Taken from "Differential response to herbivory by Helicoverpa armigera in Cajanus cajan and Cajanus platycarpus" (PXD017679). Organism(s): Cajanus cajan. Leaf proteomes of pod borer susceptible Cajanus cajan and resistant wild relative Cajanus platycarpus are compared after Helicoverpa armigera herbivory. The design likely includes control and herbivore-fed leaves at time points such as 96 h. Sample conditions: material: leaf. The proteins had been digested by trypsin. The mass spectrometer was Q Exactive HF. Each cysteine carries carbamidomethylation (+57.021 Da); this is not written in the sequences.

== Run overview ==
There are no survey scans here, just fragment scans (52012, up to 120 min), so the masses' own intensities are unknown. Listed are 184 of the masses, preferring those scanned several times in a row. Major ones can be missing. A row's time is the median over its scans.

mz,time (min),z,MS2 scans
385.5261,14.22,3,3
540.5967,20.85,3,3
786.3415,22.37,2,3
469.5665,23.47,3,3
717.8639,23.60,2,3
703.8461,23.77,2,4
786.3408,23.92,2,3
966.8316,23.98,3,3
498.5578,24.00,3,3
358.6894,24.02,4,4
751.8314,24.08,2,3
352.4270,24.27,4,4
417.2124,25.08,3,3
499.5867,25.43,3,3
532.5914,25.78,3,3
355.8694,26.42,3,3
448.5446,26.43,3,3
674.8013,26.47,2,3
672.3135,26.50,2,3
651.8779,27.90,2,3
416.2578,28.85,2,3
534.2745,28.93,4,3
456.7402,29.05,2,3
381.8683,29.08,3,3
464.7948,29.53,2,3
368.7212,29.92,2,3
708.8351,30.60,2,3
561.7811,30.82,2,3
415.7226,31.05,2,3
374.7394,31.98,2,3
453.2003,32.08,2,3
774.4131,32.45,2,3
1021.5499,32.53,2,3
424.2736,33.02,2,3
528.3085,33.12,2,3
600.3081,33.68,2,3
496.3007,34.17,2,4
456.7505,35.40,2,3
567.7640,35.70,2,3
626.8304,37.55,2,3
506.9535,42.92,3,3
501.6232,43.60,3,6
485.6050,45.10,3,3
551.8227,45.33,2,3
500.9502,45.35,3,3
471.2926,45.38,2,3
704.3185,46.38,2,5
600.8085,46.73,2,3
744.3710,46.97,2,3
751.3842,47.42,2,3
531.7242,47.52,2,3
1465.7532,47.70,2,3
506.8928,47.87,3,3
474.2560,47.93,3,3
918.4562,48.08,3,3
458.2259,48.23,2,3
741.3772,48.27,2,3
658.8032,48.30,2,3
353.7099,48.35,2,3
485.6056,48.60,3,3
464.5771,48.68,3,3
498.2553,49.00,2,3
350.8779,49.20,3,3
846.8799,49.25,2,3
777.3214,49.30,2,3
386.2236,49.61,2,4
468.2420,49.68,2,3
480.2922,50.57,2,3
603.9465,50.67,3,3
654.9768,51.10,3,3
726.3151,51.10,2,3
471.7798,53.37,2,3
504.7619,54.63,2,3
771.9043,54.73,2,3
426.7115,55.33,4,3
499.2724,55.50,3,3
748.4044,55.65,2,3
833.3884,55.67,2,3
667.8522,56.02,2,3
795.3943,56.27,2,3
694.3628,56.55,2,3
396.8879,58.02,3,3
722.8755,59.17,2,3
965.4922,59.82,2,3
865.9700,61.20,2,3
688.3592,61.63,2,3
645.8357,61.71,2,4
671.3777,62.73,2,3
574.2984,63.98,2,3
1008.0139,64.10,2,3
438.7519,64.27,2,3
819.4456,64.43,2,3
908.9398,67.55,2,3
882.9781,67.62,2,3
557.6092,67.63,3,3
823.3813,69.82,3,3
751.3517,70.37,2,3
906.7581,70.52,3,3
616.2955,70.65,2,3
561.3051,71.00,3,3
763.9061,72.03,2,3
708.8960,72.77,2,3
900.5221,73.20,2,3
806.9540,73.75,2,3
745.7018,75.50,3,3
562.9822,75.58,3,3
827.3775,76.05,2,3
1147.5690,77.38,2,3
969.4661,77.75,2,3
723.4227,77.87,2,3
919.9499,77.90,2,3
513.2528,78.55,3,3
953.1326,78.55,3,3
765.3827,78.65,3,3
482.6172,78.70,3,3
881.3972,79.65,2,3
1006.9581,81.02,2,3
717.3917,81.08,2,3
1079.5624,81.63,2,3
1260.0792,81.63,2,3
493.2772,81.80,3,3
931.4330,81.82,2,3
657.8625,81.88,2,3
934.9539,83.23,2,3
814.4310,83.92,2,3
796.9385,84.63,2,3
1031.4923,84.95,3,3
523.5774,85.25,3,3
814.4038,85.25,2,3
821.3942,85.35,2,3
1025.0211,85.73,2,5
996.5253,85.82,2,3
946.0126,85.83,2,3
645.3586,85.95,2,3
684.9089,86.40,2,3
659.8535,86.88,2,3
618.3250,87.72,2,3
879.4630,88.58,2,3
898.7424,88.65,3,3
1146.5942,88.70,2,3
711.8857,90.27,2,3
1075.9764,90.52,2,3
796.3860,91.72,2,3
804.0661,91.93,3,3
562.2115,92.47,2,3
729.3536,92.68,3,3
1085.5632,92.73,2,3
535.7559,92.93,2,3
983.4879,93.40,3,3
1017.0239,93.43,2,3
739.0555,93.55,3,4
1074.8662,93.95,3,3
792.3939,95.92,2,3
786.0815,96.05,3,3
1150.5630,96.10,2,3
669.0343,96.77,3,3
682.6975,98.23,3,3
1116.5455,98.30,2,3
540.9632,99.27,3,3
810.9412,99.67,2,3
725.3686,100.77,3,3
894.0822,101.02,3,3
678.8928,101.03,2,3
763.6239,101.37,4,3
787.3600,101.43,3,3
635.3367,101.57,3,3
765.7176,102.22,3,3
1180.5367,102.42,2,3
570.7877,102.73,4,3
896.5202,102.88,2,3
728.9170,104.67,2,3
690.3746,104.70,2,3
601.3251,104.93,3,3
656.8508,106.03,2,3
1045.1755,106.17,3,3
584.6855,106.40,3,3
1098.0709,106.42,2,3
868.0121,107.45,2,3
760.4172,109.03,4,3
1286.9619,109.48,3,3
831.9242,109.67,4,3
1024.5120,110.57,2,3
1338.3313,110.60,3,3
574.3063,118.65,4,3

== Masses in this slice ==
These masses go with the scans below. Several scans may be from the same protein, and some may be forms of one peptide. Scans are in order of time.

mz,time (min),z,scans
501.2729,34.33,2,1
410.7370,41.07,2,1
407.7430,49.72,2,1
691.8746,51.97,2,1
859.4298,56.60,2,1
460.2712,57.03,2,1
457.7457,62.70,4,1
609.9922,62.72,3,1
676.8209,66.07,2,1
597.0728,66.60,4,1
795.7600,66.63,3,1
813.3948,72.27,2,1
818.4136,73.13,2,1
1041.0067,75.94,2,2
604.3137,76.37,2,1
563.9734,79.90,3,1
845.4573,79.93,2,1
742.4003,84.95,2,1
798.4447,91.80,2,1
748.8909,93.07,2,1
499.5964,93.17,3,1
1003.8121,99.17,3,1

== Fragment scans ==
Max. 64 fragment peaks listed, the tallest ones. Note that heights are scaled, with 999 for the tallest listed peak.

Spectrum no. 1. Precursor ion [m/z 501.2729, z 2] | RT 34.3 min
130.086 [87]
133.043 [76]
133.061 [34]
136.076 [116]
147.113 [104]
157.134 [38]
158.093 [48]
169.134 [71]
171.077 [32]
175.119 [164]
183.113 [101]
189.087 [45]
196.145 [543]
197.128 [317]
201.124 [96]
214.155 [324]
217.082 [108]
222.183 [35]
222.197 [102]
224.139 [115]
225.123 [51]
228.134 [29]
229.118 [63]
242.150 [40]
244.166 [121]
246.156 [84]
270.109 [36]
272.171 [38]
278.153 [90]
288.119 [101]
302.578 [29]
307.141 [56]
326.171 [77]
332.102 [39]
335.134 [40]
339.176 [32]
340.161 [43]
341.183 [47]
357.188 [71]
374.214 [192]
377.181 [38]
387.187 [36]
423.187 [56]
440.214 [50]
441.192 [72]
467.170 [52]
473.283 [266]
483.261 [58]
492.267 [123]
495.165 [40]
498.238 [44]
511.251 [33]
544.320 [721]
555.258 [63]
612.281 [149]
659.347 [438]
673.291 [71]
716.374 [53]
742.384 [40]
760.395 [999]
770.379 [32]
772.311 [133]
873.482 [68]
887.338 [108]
What it could be: {"QITDAVQAR": 0.99}
Labelled peaks:
ion	m/z
y7	760.395
y5	544.320
y6	659.347
a2	214.155
y4	473.283
y3	374.214
y1	175.119
prec-H2O++	492.267
b2-H2O	224.139
TD internal	217.082
TDA internal	288.119
y2	246.156
b3-NH3	326.171
y3-NH3	357.188
y8	873.482
b2-NH3	225.123
b4-H2O	440.214
y1-NH3	158.093
TD-CO internal	189.087
y7-H2O	742.384
b2	242.150
TDAV internal	387.187
TDA-H2O internal	270.109
b5-H2O	511.251
VQ internal	228.134
Likely interfering peptide: LDCGGGYMK (2+), giving y1 147.113, b2 229.118, y2 278.153, y4 498.238, y5 555.258, y6 612.281, y7 772.311, y8 887.338

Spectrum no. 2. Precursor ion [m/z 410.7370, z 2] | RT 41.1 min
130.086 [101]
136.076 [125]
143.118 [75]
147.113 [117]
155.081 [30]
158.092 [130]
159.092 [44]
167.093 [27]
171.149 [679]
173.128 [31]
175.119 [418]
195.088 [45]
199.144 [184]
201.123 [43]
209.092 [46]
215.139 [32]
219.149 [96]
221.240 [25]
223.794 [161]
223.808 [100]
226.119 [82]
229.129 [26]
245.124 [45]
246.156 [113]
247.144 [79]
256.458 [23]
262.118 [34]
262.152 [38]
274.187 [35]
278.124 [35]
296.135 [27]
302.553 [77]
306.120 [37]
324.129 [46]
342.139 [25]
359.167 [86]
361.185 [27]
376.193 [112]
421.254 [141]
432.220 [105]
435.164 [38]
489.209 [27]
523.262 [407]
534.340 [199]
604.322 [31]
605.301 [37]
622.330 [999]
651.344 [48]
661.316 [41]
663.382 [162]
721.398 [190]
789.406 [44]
What it could be: {"VVVFNSR": 0.99}
Labelled peaks:
ion	m/z
y5	622.330
a2	171.149
y1	175.119
y4	523.262
y6	721.398
b2	199.144
y1-NH3	158.092
y3	376.193
VF-CO internal	219.149
y3-NH3	359.167
VF internal	247.144
y2-NH3	245.124
y2	262.152
y5-NH3	605.301
FN internal	262.118
y5-H2O	604.322
VFN internal	361.185

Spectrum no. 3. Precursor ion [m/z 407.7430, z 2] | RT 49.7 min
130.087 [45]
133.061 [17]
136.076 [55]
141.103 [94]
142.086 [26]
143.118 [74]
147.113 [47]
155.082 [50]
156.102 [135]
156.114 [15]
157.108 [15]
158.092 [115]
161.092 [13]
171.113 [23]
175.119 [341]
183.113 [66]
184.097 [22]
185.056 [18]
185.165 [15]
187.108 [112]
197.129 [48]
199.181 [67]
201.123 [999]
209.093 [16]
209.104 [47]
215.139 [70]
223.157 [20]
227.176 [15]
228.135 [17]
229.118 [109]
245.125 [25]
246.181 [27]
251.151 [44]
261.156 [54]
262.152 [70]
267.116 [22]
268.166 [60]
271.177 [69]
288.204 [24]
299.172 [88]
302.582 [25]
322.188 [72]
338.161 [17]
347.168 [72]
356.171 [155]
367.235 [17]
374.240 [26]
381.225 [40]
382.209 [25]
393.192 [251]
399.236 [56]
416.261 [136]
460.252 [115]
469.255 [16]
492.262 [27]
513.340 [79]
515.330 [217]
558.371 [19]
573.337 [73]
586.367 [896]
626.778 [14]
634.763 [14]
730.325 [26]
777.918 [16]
What it could be: {"DIAVQIR": 0.95}
Labelled peaks:
ion	m/z
a2	201.123
y5	586.367
y1	175.119
y4	515.330
y3	416.261
y1-NH3	158.092
b2	229.118
AVQ internal	299.172
AV-CO internal	143.118
y2-NH3	271.177
y2	288.204
AV internal	171.113
VQ internal	228.135
y1-H2O	157.108

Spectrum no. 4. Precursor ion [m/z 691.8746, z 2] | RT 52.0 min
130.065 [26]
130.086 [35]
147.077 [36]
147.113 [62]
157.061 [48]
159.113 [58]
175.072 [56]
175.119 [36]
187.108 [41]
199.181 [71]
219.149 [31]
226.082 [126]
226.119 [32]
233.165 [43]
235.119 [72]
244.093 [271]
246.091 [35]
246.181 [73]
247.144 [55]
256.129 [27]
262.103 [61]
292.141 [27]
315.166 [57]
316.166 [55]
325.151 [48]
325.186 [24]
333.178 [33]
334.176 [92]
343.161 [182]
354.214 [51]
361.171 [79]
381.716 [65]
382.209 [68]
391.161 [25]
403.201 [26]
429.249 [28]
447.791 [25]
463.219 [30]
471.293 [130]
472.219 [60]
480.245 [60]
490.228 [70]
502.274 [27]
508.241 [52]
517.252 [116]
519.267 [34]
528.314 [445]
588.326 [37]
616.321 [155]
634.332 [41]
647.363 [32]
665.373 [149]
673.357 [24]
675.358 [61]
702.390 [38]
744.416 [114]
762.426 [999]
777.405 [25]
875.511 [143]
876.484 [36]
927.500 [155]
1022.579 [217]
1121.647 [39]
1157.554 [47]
What it could be: {"SSSVFIPHGPGAVK": 0.99}
Labelled peaks:
ion	m/z
y8	762.426
y6	528.314
b3-H2O	244.093
y10	1022.579
b4-H2O	343.161
y7	665.373
y9	875.511
y5	471.293
PHGPGA internal	517.252
SVF internal	334.176
b4	361.171
y2	246.181
PH internal	235.119
b5-H2O	490.228
y8++	381.716
y1	147.113
b3	262.103
a5	480.245
SV-CO internal	159.113
b2	175.072
VF internal	247.144
SVF-H2O internal	316.166
b5	508.241
b2-H2O	157.061
SV internal	187.108
y11	1121.647
a2	147.077
y1-NH3	130.086
a4	333.178
PGA internal	226.119
VF-CO internal	219.149
PHG internal	292.141
PGAV internal	325.186

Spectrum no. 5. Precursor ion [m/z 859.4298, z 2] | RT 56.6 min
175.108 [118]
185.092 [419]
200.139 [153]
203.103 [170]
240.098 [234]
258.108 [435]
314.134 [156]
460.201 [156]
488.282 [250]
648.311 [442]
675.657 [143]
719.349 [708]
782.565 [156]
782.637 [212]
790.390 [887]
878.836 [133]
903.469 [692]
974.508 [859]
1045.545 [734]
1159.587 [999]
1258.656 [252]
What it could be: {"TTEQVNAALAACNNLK": 0.99}
Labelled peaks:
ion	m/z
y11	1159.587
y7	790.390
y9	974.508
y10	1045.545
y6	719.349
y8	903.469
y5	648.311
EQ internal	258.108
b2-H2O	185.092
y12	1258.656
y4	488.282
EQ-H2O internal	240.098
b2	203.103
b3-H2O	314.134
b4	460.201
a2	175.108

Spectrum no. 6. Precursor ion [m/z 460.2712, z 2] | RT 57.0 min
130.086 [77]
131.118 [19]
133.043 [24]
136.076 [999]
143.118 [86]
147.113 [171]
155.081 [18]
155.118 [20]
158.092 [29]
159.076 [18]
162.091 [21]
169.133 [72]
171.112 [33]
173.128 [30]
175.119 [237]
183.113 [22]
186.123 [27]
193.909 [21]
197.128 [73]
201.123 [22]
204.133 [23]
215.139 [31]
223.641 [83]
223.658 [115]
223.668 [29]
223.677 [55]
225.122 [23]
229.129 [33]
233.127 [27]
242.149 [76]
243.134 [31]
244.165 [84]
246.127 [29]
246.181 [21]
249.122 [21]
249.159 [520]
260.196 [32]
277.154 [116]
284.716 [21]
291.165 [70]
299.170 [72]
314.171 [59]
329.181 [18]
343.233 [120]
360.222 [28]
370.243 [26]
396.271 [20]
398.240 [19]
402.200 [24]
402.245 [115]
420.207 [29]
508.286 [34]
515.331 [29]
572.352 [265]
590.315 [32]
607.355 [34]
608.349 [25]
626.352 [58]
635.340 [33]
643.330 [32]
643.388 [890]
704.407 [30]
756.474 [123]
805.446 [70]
What it could be: {"YLAGLGVAR": 0.95}
Labelled peaks:
ion	m/z
immonium Y	136.076
y7	643.388
a2	249.159
y6	572.352
y1	175.119
y8	756.474
b2	277.154
y4	402.245
GL-CO internal	143.118
LAG internal	242.149
AGLG internal	299.170
y2-NH3	229.129
GL internal	171.112
y5	515.331
y1-NH3	158.092

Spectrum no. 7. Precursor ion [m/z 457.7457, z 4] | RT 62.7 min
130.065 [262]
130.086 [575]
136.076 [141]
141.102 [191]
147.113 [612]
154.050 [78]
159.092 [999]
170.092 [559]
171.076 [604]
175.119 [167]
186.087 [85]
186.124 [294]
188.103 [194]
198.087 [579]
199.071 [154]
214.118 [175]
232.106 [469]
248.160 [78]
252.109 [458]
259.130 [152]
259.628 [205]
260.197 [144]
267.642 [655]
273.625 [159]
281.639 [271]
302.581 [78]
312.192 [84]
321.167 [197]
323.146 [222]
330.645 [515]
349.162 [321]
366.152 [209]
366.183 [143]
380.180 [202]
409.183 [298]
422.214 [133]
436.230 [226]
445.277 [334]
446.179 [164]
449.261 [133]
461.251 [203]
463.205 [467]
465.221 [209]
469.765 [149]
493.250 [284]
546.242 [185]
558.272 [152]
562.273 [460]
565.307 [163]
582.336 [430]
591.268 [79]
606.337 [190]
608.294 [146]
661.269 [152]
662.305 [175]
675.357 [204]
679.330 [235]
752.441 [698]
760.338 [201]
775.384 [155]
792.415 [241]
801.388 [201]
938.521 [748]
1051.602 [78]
What it could be: {"QSPGGHNVIWGLHNALK": 0.90}
Labelled peaks:
ion	m/z
immonium W	159.092
y8	938.521
y7	752.441
y1	147.113
b2-H2O	198.087
y1-NH3	130.086
b7-H2O++	330.645
PGGHN internal	463.205
PGGHNV internal	562.273
HN internal	252.109
y5	582.336
y4	445.277
PGGH internal	349.162
b5-H2O	409.183
NV-CO internal	186.124
LHNA internal	436.230
HNA internal	323.146
GGHN internal	366.152
y8-NH3++	461.251
b8-H2O++	380.180
b8-NH3	760.338
a2	188.103
b6-H2O	546.242
NV internal	214.118
y5-NH3	565.307
b6-H2O++	273.625
b2-NH3	199.071
b7-NH3	661.269
b11-H2O++	558.272
y8++	469.765
y2	260.197
GLHN internal	422.214
NA internal	186.087
y9	1051.602

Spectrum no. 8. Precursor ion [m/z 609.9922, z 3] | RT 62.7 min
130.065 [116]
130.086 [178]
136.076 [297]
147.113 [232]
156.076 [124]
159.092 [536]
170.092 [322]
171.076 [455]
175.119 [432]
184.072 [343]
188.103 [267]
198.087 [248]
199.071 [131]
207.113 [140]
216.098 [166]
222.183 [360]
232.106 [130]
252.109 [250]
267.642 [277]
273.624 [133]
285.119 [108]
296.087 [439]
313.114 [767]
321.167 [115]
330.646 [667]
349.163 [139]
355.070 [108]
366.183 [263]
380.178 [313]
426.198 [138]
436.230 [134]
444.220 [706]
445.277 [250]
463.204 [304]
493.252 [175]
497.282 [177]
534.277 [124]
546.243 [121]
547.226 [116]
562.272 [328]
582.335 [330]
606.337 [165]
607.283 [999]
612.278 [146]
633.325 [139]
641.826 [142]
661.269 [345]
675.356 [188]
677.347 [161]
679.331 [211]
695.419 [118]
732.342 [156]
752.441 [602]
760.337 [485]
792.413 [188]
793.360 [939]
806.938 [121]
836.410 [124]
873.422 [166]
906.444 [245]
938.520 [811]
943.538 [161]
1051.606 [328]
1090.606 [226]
Same neutral mass as scan 7, in a different charge state and at about the same time. The peaks in common include that scan's y1, y4, y5, y7, y8 and y9.
What it could be: {"QSPGGHNVIWGLHNALK": 0.99}
Labelled peaks:
ion	m/z
y8	938.520
b7-H2O++	330.646
y7	752.441
immonium W	159.092
b8-NH3	760.337
b7-NH3	661.269
y5	582.335
PGGHNV internal	562.272
y9	1051.606
b8-H2O++	380.178
PGGHN internal	463.204
a2	188.103
GGH internal	252.109
y4	445.277
b2-H2O	198.087
y1	147.113
y1-NH3	130.086
b9-NH3	873.422
b2	216.098
PGGH internal	349.163
LHNA internal	436.230
b6-H2O++	273.624
b2-NH3	199.071
b6-H2O	546.243
y15++	806.938
y6	695.419
b6-NH3	547.226

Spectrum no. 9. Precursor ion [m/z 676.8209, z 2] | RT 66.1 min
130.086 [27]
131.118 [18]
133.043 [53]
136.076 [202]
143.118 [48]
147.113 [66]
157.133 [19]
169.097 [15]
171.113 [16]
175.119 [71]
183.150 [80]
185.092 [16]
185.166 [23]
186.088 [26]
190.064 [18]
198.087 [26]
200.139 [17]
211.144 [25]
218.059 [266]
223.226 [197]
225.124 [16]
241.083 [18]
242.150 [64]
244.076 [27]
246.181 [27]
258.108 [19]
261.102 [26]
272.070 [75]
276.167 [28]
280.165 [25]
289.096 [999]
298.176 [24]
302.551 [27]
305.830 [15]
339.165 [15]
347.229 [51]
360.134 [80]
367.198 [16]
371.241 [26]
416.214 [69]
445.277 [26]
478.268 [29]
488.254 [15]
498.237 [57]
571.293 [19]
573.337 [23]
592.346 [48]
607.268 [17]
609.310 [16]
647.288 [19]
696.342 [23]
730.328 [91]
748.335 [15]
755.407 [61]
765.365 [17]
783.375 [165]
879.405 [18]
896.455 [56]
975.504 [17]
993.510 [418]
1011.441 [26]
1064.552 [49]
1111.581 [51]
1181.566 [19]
What it could be: {"CGAAPISSMMTVK": 0.99}
Labelled peaks:
ion	m/z
b3	289.096
y9	993.510
b2	218.059
y7	783.375
PI-CO internal	183.150
b4	360.134
y1	147.113
y8	896.455
a1	133.043
y3	347.229
y10	1064.552
y4	478.268
y1-NH3	130.086
y2	246.181
a3	261.102
PI internal	211.144
PIS-H2O internal	280.165
PIS internal	298.176
y6	696.342
PISSMM internal	647.288
a2	190.064
y7-H2O	765.365
y9-H2O	975.504
y5	609.310
y9-H2O++	488.254
AP internal	169.097
Likely interfering peptide: IQEQVYFGQIK (2+), giving b2 242.150, y4 445.277, y5 592.346, y6 755.407, y9 1111.581

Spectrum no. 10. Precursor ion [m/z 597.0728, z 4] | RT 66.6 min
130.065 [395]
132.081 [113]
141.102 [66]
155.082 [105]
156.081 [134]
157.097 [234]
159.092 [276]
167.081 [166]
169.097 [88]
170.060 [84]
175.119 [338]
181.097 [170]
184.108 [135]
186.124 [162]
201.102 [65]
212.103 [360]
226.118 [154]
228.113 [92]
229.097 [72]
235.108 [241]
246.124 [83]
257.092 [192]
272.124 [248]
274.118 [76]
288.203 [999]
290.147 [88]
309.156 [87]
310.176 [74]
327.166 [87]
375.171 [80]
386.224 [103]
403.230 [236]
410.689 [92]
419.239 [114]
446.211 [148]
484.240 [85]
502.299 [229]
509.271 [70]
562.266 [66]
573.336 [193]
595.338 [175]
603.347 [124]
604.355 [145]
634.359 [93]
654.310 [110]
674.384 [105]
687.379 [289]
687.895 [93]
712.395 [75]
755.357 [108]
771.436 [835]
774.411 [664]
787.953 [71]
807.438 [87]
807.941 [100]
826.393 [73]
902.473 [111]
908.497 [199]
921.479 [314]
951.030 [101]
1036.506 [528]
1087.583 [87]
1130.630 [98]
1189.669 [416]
What it could be: {"WSPNPGATSIGKPAIHPATVDLR": 0.99}
Labelled peaks:
ion	m/z
y2	288.203
y7	771.436
y11	1189.669
y1	175.119
immonium W	159.092
y3	403.230
y4	502.299
y8	908.497
y11++	595.338
PGA internal	226.118
y5	603.347
PAIH internal	419.239
y6	674.384
y7++	386.224
y19++	951.030
y13++	687.895
y19+++	634.359
PNP internal	309.156
PGAT internal	327.166
PATVD internal	484.240
a2	246.124
b2	274.118
y15++	787.953
Likely interfering peptide: GVDFSNAVLDR (2+), giving b2 157.097, b3 272.124, y2 290.147, y5 573.336, y6 687.379, y7 774.411, y8 921.479, y9 1036.506

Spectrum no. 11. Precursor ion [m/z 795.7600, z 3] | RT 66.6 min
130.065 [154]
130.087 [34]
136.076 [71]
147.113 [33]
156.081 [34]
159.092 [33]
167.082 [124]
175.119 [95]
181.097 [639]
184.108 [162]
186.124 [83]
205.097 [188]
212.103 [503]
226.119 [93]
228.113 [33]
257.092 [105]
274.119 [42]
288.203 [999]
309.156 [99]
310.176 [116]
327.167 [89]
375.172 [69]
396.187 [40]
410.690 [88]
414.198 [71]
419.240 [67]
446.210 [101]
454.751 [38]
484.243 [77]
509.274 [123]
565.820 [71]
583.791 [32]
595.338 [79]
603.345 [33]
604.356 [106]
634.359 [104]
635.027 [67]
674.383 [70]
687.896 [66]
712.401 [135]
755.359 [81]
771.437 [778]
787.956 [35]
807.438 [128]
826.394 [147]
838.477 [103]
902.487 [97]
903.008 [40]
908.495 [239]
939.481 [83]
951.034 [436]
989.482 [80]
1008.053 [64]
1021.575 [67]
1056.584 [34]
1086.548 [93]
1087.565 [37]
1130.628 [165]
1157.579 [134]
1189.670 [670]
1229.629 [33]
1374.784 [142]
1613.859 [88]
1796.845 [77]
Same neutral mass as scan 10, at another charge and at about the same time. The peaks in common include scan 10's y6, y7, y8, y11, y11++, y13++, y15++ and y19++.
What it could be: {"WSPNPGATSIGKPAIHPATVDLR": 0.99}
Labelled peaks:
ion	m/z
y2	288.203
y7	771.437
y11	1189.670
PN internal	212.103
y19++	951.034
y8	908.495
PN-CO internal	184.108
y13	1374.784
y16++	838.477
PNP internal	309.156
y1	175.119
PGA internal	226.119
PGAT internal	327.167
GK internal	186.124
y11++	595.338
PATVD internal	484.243
PGATS internal	414.198
y6	674.383
y9	1021.575
PAIH internal	419.240
y13++	687.896
y20++	1008.053
b2	274.119
SPNP internal	396.187
y8++	454.751
y15++	787.956
y21++	1056.584
immonium W	159.092
y5	603.345

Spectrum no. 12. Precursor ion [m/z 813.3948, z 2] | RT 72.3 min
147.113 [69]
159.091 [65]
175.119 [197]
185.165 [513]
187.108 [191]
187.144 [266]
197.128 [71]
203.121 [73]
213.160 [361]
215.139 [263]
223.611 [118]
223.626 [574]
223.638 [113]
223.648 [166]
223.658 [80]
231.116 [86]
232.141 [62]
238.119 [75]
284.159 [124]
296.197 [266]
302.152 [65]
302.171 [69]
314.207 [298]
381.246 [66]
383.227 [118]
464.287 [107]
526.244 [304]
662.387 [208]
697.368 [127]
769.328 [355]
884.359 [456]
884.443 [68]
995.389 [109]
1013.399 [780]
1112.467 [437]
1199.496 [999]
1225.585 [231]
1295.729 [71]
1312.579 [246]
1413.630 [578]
What it could be: {"VITLSVEDQDYMGR": 0.99}
Labelled peaks:
ion	m/z
y10	1199.496
y8	1013.399
y12	1413.630
a2	185.165
y7	884.359
y9	1112.467
b2	213.160
y6	769.328
y4	526.244
b3	314.207
b3-H2O	296.197
IT-CO internal	187.144
IT internal	215.139
y11	1312.579
y1	175.119
SV internal	187.108
TLS-H2O internal	284.159
y8-H2O	995.389
IT-H2O internal	197.128
TLS internal	302.171
y2	232.141

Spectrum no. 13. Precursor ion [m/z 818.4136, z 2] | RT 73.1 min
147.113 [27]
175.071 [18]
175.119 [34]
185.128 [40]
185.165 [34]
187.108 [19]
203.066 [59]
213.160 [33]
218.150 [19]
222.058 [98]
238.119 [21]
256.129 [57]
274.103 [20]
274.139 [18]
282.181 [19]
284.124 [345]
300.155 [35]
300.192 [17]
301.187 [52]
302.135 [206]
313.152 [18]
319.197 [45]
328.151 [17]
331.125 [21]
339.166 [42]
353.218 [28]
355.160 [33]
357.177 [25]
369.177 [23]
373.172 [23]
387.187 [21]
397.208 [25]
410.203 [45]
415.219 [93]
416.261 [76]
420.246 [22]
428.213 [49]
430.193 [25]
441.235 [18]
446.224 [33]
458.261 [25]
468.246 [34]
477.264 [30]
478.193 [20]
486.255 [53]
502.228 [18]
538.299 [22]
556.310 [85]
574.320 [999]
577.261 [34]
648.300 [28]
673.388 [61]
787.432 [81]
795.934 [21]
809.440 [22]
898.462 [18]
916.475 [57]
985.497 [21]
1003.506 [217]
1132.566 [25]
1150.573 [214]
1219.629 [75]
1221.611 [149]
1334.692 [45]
What it could be: {"DSVLAFSENVPGTTAK": 0.99}
Labelled peaks:
ion	m/z
y6	574.320
b3-H2O	284.124
y10	1003.506
y11	1150.573
b3	302.135
y12	1221.611
b4	415.219
y6-H2O	556.310
y8	787.432
y7	673.388
b2	203.066
PGT internal	256.129
y9	916.475
b5	486.255
y3-H2O	301.187
PGTTA internal	428.213
y3	319.197
y13	1334.692
LA internal	185.128
VL-CO internal	185.165
b5-H2O	468.246
VL internal	213.160
y5	477.264
y1	147.113
PGTT internal	357.177
b4-H2O	397.208
a5	458.261
y11-H2O	1132.566
SENV internal	430.193
y4	420.246
PGT-H2O internal	238.119
SEN internal	331.125
y10-H2O	985.497
FSEN internal	478.193
SVL-H2O internal	282.181
SV internal	187.108
y2	218.150
a2	175.071
y9-H2O	898.462
a3	274.139
SVL internal	300.192

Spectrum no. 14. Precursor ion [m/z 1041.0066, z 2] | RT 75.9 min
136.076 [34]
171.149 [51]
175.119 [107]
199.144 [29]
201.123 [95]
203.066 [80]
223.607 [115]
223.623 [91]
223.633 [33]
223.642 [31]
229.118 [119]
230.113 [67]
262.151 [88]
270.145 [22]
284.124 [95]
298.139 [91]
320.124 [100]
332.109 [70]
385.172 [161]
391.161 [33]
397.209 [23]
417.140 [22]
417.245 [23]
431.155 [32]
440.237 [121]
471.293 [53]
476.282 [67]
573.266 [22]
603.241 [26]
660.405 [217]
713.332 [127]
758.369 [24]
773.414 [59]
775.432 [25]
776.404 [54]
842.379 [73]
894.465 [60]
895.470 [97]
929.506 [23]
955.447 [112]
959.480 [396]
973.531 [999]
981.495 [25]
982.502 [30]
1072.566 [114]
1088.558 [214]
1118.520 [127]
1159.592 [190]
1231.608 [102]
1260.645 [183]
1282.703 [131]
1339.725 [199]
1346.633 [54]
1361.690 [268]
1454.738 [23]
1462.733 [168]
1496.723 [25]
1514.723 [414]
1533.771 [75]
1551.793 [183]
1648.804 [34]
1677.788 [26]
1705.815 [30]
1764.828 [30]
What it could be: {"VEFGDATTTADPTDALTISR": 0.99}
Labelled peaks:
ion	m/z
y9	973.531
y13	1361.690
y6	660.405
y10	1088.558
y11	1159.592
y12	1260.645
y14	1462.733
TADP internal	385.172
b2	229.118
y1	175.119
FGD internal	320.124
ADP internal	284.124
a2	201.123
y2	262.151
y15	1533.771
y4	476.282
y16	1648.804
FGDA internal	391.161
y17	1705.815
y7	775.432

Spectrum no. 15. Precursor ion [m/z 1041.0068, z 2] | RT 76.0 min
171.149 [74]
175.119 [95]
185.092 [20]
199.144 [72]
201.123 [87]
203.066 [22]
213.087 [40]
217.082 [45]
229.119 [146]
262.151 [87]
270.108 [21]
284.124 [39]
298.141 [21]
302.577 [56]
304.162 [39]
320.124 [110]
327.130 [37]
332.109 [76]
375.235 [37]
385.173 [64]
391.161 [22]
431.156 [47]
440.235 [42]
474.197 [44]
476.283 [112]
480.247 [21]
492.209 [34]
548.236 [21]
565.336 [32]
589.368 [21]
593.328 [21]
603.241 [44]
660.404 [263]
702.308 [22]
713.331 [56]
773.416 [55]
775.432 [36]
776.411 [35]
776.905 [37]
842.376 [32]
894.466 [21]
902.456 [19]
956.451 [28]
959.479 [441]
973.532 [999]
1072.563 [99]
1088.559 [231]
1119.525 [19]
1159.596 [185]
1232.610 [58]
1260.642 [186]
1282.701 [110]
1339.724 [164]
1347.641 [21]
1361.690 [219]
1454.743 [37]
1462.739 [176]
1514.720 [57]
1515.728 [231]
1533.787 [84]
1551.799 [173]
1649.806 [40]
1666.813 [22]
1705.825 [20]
The same precursor as scan 14 and at about the same time. The peaks in common include scan 14's y9, y10, y11, y12, y13, y14, y15 and y17.
What it could be: {"VEFGDATTTADPTDALTISR": 0.99}
Labelled peaks:
ion	m/z
y9	973.532
y6	660.404
y10	1088.559
y13	1361.690
y12	1260.642
y11	1159.596
y14	1462.739
b2	229.119
y4	476.283
FGD internal	320.124
y1	175.119
a2	201.123
y2	262.151
y15	1533.787
TADP internal	385.173
TD internal	217.082
DP internal	213.087
ADP internal	284.124
y3	375.235
y7	775.432
FGDA internal	391.161
b7-H2O	702.308
b5	548.236
y5	589.368
DP-CO internal	185.092
y17	1705.825

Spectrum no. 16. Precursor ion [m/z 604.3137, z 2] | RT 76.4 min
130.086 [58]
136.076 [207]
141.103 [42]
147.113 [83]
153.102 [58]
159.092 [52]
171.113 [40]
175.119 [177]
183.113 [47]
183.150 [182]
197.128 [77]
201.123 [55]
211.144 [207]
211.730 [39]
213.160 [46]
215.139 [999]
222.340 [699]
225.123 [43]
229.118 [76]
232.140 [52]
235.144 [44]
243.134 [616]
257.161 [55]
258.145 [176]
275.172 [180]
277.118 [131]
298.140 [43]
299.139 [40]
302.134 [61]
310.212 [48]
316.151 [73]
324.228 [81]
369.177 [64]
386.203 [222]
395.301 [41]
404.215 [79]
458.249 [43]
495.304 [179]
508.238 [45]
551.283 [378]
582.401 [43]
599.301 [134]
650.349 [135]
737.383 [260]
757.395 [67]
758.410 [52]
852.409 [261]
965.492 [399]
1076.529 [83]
What it could be: {"LELDSVFEQK": 0.99}
Labelled peaks:
ion	m/z
a2	215.139
b2	243.134
y8	965.492
y4	551.283
y7	852.409
y6	737.383
y3-H2O	386.203
y2	275.172
y2-NH3	258.145
y5	650.349
FE internal	277.118
y9-H2O	1076.529
y1	147.113
y3	404.215
LD internal	229.118
LDS internal	316.151
DSV internal	302.134
y1-NH3	130.086
y2-H2O	257.161
LD-CO internal	201.123
LDS-H2O internal	298.140
b2-H2O	225.123

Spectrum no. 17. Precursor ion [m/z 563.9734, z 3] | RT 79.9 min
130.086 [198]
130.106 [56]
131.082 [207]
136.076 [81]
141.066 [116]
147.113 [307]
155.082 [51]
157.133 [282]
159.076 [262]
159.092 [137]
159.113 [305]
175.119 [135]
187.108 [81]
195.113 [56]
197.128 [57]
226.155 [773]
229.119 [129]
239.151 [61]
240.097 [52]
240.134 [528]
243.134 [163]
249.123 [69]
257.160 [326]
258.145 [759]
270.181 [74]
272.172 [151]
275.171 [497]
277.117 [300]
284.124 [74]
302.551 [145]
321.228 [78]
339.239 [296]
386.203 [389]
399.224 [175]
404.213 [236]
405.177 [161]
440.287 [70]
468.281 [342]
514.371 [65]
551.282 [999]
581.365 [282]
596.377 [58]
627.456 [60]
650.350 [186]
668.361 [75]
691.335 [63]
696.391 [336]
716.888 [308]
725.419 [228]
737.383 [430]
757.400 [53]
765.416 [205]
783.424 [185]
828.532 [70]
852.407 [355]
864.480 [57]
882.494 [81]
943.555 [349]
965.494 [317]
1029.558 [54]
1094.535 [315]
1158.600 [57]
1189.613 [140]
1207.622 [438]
Compared with scan 16, the neutral mass is about 482.29 Da heavier. The peaks in common include scan 16's y1, y2, y3, y4, y5, y6, y7 and y8. Moved by the same mass: scan 16's b2 to 725.419 (b7 here).
What it could be: {"ASVPKLELDSVFEQK": 0.99}
Labelled peaks:
ion	m/z
y4	551.282
PK internal	226.155
b3	258.145
b3-H2O	240.134
y2	275.171
y10	1207.622
y6	737.383
y3-H2O	386.203
y7	852.407
PKLE internal	468.281
PKLELD internal	696.391
y2-H2O	257.160
y8	965.494
y9	1094.535
y12++	716.888
y1	147.113
SV-CO internal	159.113
FE internal	277.117
PKL internal	339.239
PKLEL internal	581.365
b2	159.076
y3	404.213
b7	725.419
a2	131.082
y1-NH3	130.086
y5	650.350
LE internal	243.134
FEQ internal	405.177
y10-H2O	1189.613
LD internal	229.119
b2-H2O	141.066
SV internal	187.108
y11++	668.361
FE-CO internal	249.123
b6	596.377
VP internal	197.128

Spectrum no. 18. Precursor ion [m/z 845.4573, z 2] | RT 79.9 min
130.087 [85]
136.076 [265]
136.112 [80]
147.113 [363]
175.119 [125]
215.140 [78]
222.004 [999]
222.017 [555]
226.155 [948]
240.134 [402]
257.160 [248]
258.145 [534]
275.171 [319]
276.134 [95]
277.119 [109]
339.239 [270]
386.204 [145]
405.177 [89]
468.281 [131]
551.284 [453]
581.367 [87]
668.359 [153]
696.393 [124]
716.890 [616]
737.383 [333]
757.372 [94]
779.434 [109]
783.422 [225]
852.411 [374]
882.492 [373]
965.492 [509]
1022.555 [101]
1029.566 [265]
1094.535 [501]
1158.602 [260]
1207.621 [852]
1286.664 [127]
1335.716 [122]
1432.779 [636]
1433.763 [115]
Same neutral mass as scan 17, at another charge and at about the same time. Shared peaks include scan 17's y4, y6, y7, y8, y9, y10, y11++ and y12++.
What it could be: {"ASVPKLELDSVFEQK": 0.99}
Labelled peaks:
ion	m/z
PK internal	226.155
y10	1207.621
y12	1432.779
y12++	716.890
b3	258.145
y8	965.492
y9	1094.535
y4	551.284
b3-H2O	240.134
y7	852.411
y1	147.113
y6	737.383
y2	275.171
PKL internal	339.239
y2-H2O	257.160
y11++	668.359
y3-H2O	386.204
PKLE internal	468.281
PKLELD internal	696.393
y11	1335.716
FE internal	277.119
b10-H2O	1022.555
FEQ internal	405.177
PKLEL internal	581.367
y1-NH3	130.087

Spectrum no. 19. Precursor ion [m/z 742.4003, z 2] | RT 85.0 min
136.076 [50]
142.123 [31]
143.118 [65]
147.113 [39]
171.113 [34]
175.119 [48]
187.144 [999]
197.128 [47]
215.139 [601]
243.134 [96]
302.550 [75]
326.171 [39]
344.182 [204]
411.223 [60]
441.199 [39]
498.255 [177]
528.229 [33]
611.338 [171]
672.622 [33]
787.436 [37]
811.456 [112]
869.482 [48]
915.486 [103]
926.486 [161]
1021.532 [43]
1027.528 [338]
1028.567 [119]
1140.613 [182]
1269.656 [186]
What it could be: {"TLEITDSILSTYK": 0.99}
Labelled peaks:
ion	m/z
a2	187.144
b2	215.139
y9	1027.528
b3	344.182
y11	1269.656
y10	1140.613
y4	498.255
y5	611.338
y8	926.486
y7	811.456
LE internal	243.134
y3	411.223
immonium Y	136.076
b2-H2O	197.128
y1	147.113
b3-H2O	326.171

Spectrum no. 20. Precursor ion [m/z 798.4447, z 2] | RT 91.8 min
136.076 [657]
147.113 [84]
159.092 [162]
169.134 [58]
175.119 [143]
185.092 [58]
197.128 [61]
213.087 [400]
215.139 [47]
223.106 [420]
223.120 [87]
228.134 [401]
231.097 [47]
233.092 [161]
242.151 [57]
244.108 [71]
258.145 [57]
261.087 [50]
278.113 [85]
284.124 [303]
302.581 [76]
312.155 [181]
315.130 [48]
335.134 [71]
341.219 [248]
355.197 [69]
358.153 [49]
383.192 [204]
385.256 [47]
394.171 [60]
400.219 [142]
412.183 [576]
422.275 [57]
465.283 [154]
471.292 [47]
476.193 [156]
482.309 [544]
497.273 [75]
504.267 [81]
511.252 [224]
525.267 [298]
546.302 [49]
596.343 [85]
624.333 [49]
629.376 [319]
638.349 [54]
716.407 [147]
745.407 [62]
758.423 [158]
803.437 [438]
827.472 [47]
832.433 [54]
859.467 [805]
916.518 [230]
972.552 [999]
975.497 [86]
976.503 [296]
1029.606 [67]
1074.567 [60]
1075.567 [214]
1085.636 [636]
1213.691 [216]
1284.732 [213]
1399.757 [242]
What it could be: {"VPDAQIITEFPPIR": 0.99}
Labelled peaks:
ion	m/z
y8	972.552
y7	859.467
y9	1085.636
PDAQ internal	412.183
y4	482.309
PD internal	213.087
y5	629.376
PDA internal	284.124
PDAQI internal	525.267
y12	1399.757
b5	511.252
y10	1213.691
y11	1284.732
b4	383.192
b3	312.155
y6	758.423
y4-NH3	465.283
y1	175.119
a6	596.343
a4	355.197
b2	197.128
PD-CO internal	185.092
a2	169.134
QI internal	242.151
PDAQII internal	638.349
b6	624.333
DAQ internal	315.130
TE internal	231.097
y3	385.256
IT internal	215.139

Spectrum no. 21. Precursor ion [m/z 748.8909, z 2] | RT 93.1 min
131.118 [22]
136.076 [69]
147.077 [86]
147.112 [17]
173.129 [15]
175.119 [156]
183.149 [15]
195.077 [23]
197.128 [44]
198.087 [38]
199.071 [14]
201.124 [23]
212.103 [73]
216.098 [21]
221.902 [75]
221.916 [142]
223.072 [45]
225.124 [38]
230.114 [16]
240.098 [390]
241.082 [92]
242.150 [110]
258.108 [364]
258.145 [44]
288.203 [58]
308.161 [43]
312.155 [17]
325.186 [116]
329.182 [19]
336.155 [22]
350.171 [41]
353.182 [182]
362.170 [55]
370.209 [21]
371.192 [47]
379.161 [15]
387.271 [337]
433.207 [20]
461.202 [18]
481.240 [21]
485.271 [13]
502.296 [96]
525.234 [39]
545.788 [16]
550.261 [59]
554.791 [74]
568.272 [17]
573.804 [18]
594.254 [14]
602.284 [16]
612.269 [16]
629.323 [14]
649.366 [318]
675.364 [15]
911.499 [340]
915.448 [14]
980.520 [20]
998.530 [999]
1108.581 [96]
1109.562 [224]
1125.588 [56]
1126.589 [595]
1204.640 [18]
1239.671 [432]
What it could be: {"EQIQSYVFDVIR": 0.99}
Labelled peaks:
ion	m/z
y8	998.530
y9	1126.589
y10	1239.671
b2-H2O	240.098
b2	258.108
y7	911.499
y3	387.271
y5	649.366
y9-NH3	1109.562
b3-H2O	353.182
y1	175.119
QI internal	242.150
y4	502.296
y9-H2O	1108.581
b2-NH3	241.082
y9-H2O++	554.791
immonium Y	136.076
y2	288.203
VFD internal	362.170
b3	371.192
SYV internal	350.171
YVFD internal	525.234
QS-H2O internal	198.087
b4-H2O	481.240
QIQ internal	370.209
QS internal	216.098
y8-H2O	980.520
IQS internal	329.182
b5-H2O	568.272
a2	230.114
QSY internal	379.161
y11-H2O++	675.364
y4-NH3	485.271

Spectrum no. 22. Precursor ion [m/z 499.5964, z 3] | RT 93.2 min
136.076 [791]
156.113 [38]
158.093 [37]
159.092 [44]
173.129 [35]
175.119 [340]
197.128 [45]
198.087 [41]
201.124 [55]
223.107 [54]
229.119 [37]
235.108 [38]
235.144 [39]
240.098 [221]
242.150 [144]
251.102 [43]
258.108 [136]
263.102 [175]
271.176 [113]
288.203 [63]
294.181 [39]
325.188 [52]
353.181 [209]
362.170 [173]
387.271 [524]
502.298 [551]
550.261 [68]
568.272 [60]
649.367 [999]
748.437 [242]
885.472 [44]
The same neutral mass as scan 21, at another charge and at about the same time. Recurring here: that scan's b2, y1, y2, y3, y4 and y5.
What it could be: {"EQIQSYVFDVIR": 0.99}
Labelled peaks:
ion	m/z
y5	649.367
immonium Y	136.076
y4	502.298
y3	387.271
y1	175.119
y6	748.437
b2-H2O	240.098
b3-H2O	353.181
FD internal	263.102
VFD internal	362.170
QI internal	242.150
b2	258.108
y2-NH3	271.176
y2	288.203
b5-H2O	568.272
SY-CO internal	223.107
y5++	325.188
SY internal	251.102
FD-CO internal	235.108
y1-NH3	158.093

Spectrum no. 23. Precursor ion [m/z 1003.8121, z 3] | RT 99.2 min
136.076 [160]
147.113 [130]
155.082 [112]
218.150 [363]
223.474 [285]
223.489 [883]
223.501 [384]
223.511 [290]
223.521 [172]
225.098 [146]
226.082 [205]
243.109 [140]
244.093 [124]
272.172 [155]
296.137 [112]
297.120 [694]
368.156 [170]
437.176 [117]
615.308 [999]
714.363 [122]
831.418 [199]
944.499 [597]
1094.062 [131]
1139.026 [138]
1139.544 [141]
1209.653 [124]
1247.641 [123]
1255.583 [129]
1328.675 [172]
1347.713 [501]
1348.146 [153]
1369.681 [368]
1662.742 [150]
What it could be: {"QNAASFLMDDIYRNPGPLQFDGPGADAK picked at isotope +1": 0.90}
Labelled peaks:
ion	m/z
y7	615.308
b3-NH3	297.120
y14	1369.681
y2	218.150
b2-NH3	226.082
b4-NH3	368.156
immonium Y	136.076
y25++	1348.146
b2-H2O	225.098
b2	243.109
y21++	1139.026
y1	147.113
GAD internal	244.093
b7-H2O	714.363
b3-H2O	296.137
PG internal	155.082

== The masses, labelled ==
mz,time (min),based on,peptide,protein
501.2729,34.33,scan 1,QITDAVQAR,PFP-ALPHA
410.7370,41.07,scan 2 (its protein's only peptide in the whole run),VVVFNSR,AB hydrolase-1 domain-containing protein (A0A151TM64) (rests on one peptide)
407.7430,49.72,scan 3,DIAVQIR,Protein PPLZ12 (A0A151S565)
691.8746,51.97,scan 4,SSSVFIPHGPGAVK,Protein PPLZ12 (A0A151S565)
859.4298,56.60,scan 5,TTEQVNAALAACNNLK,PFP-ALPHA
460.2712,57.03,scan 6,YLAGLGVAR,a variant or close relative of Protein PPLZ12 (A0A151S565)
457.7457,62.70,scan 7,QSPGGHNVIWGLHNALK,PFP-ALPHA
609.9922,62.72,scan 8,QSPGGHNVIWGLHNALK,PFP-ALPHA
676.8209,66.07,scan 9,CGAAPISSMMTVK,PFP-ALPHA
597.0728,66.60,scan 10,WSPNPGATSIGKPAIHPATVDLR,PFP-ALPHA
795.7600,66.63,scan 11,WSPNPGATSIGKPAIHPATVDLR,PFP-ALPHA
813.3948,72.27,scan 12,VITLSVEDQDYMGR,PFP-ALPHA
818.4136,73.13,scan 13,DSVLAFSENVPGTTAK,Protein PPLZ12 (A0A151S565)
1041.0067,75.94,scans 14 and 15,VEFGDATTTADPTDALTISR,PFP-ALPHA
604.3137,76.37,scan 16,LELDSVFEQK,Protein PPLZ12 (A0A151S565)
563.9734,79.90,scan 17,ASVPKLELDSVFEQK,Protein PPLZ12 (A0A151S565)
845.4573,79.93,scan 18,ASVPKLELDSVFEQK,Protein PPLZ12 (A0A151S565)
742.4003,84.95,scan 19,TLEITDSILSTYK,PFP-ALPHA
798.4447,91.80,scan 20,VPDAQIITEFPPIR,PFP-ALPHA
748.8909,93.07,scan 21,EQIQSYVFDVIR,Protein PPLZ12 (A0A151S565)
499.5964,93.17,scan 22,EQIQSYVFDVIR,Protein PPLZ12 (A0A151S565)
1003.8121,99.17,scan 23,QNAASFLMDDIYRNPGPLQFDGPGADAK picked at isotope +1,PFP-ALPHA

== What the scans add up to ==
- Scans 1, 5, 7, 8, 9, 10, 11, 12, 14, 15, 19, 20 and 23: 10 peptides of Pyrophosphate--fructose 6-phosphate 1-phosphotransferase subunit alpha (PFP-ALPHA, A0A151TEY0). These scans cover residues 36-55, 75-88, 97-113, 178-190, 207-222, 346-354, 521-533, 535-557 and 566-607 of its 659 residues.
- Scans 3, 4, 6, 13, 16, 17, 18, 21 and 22: 7 peptides of Protein PPLZ12 (KK1_028399, A0A151S565) or of its close relatives.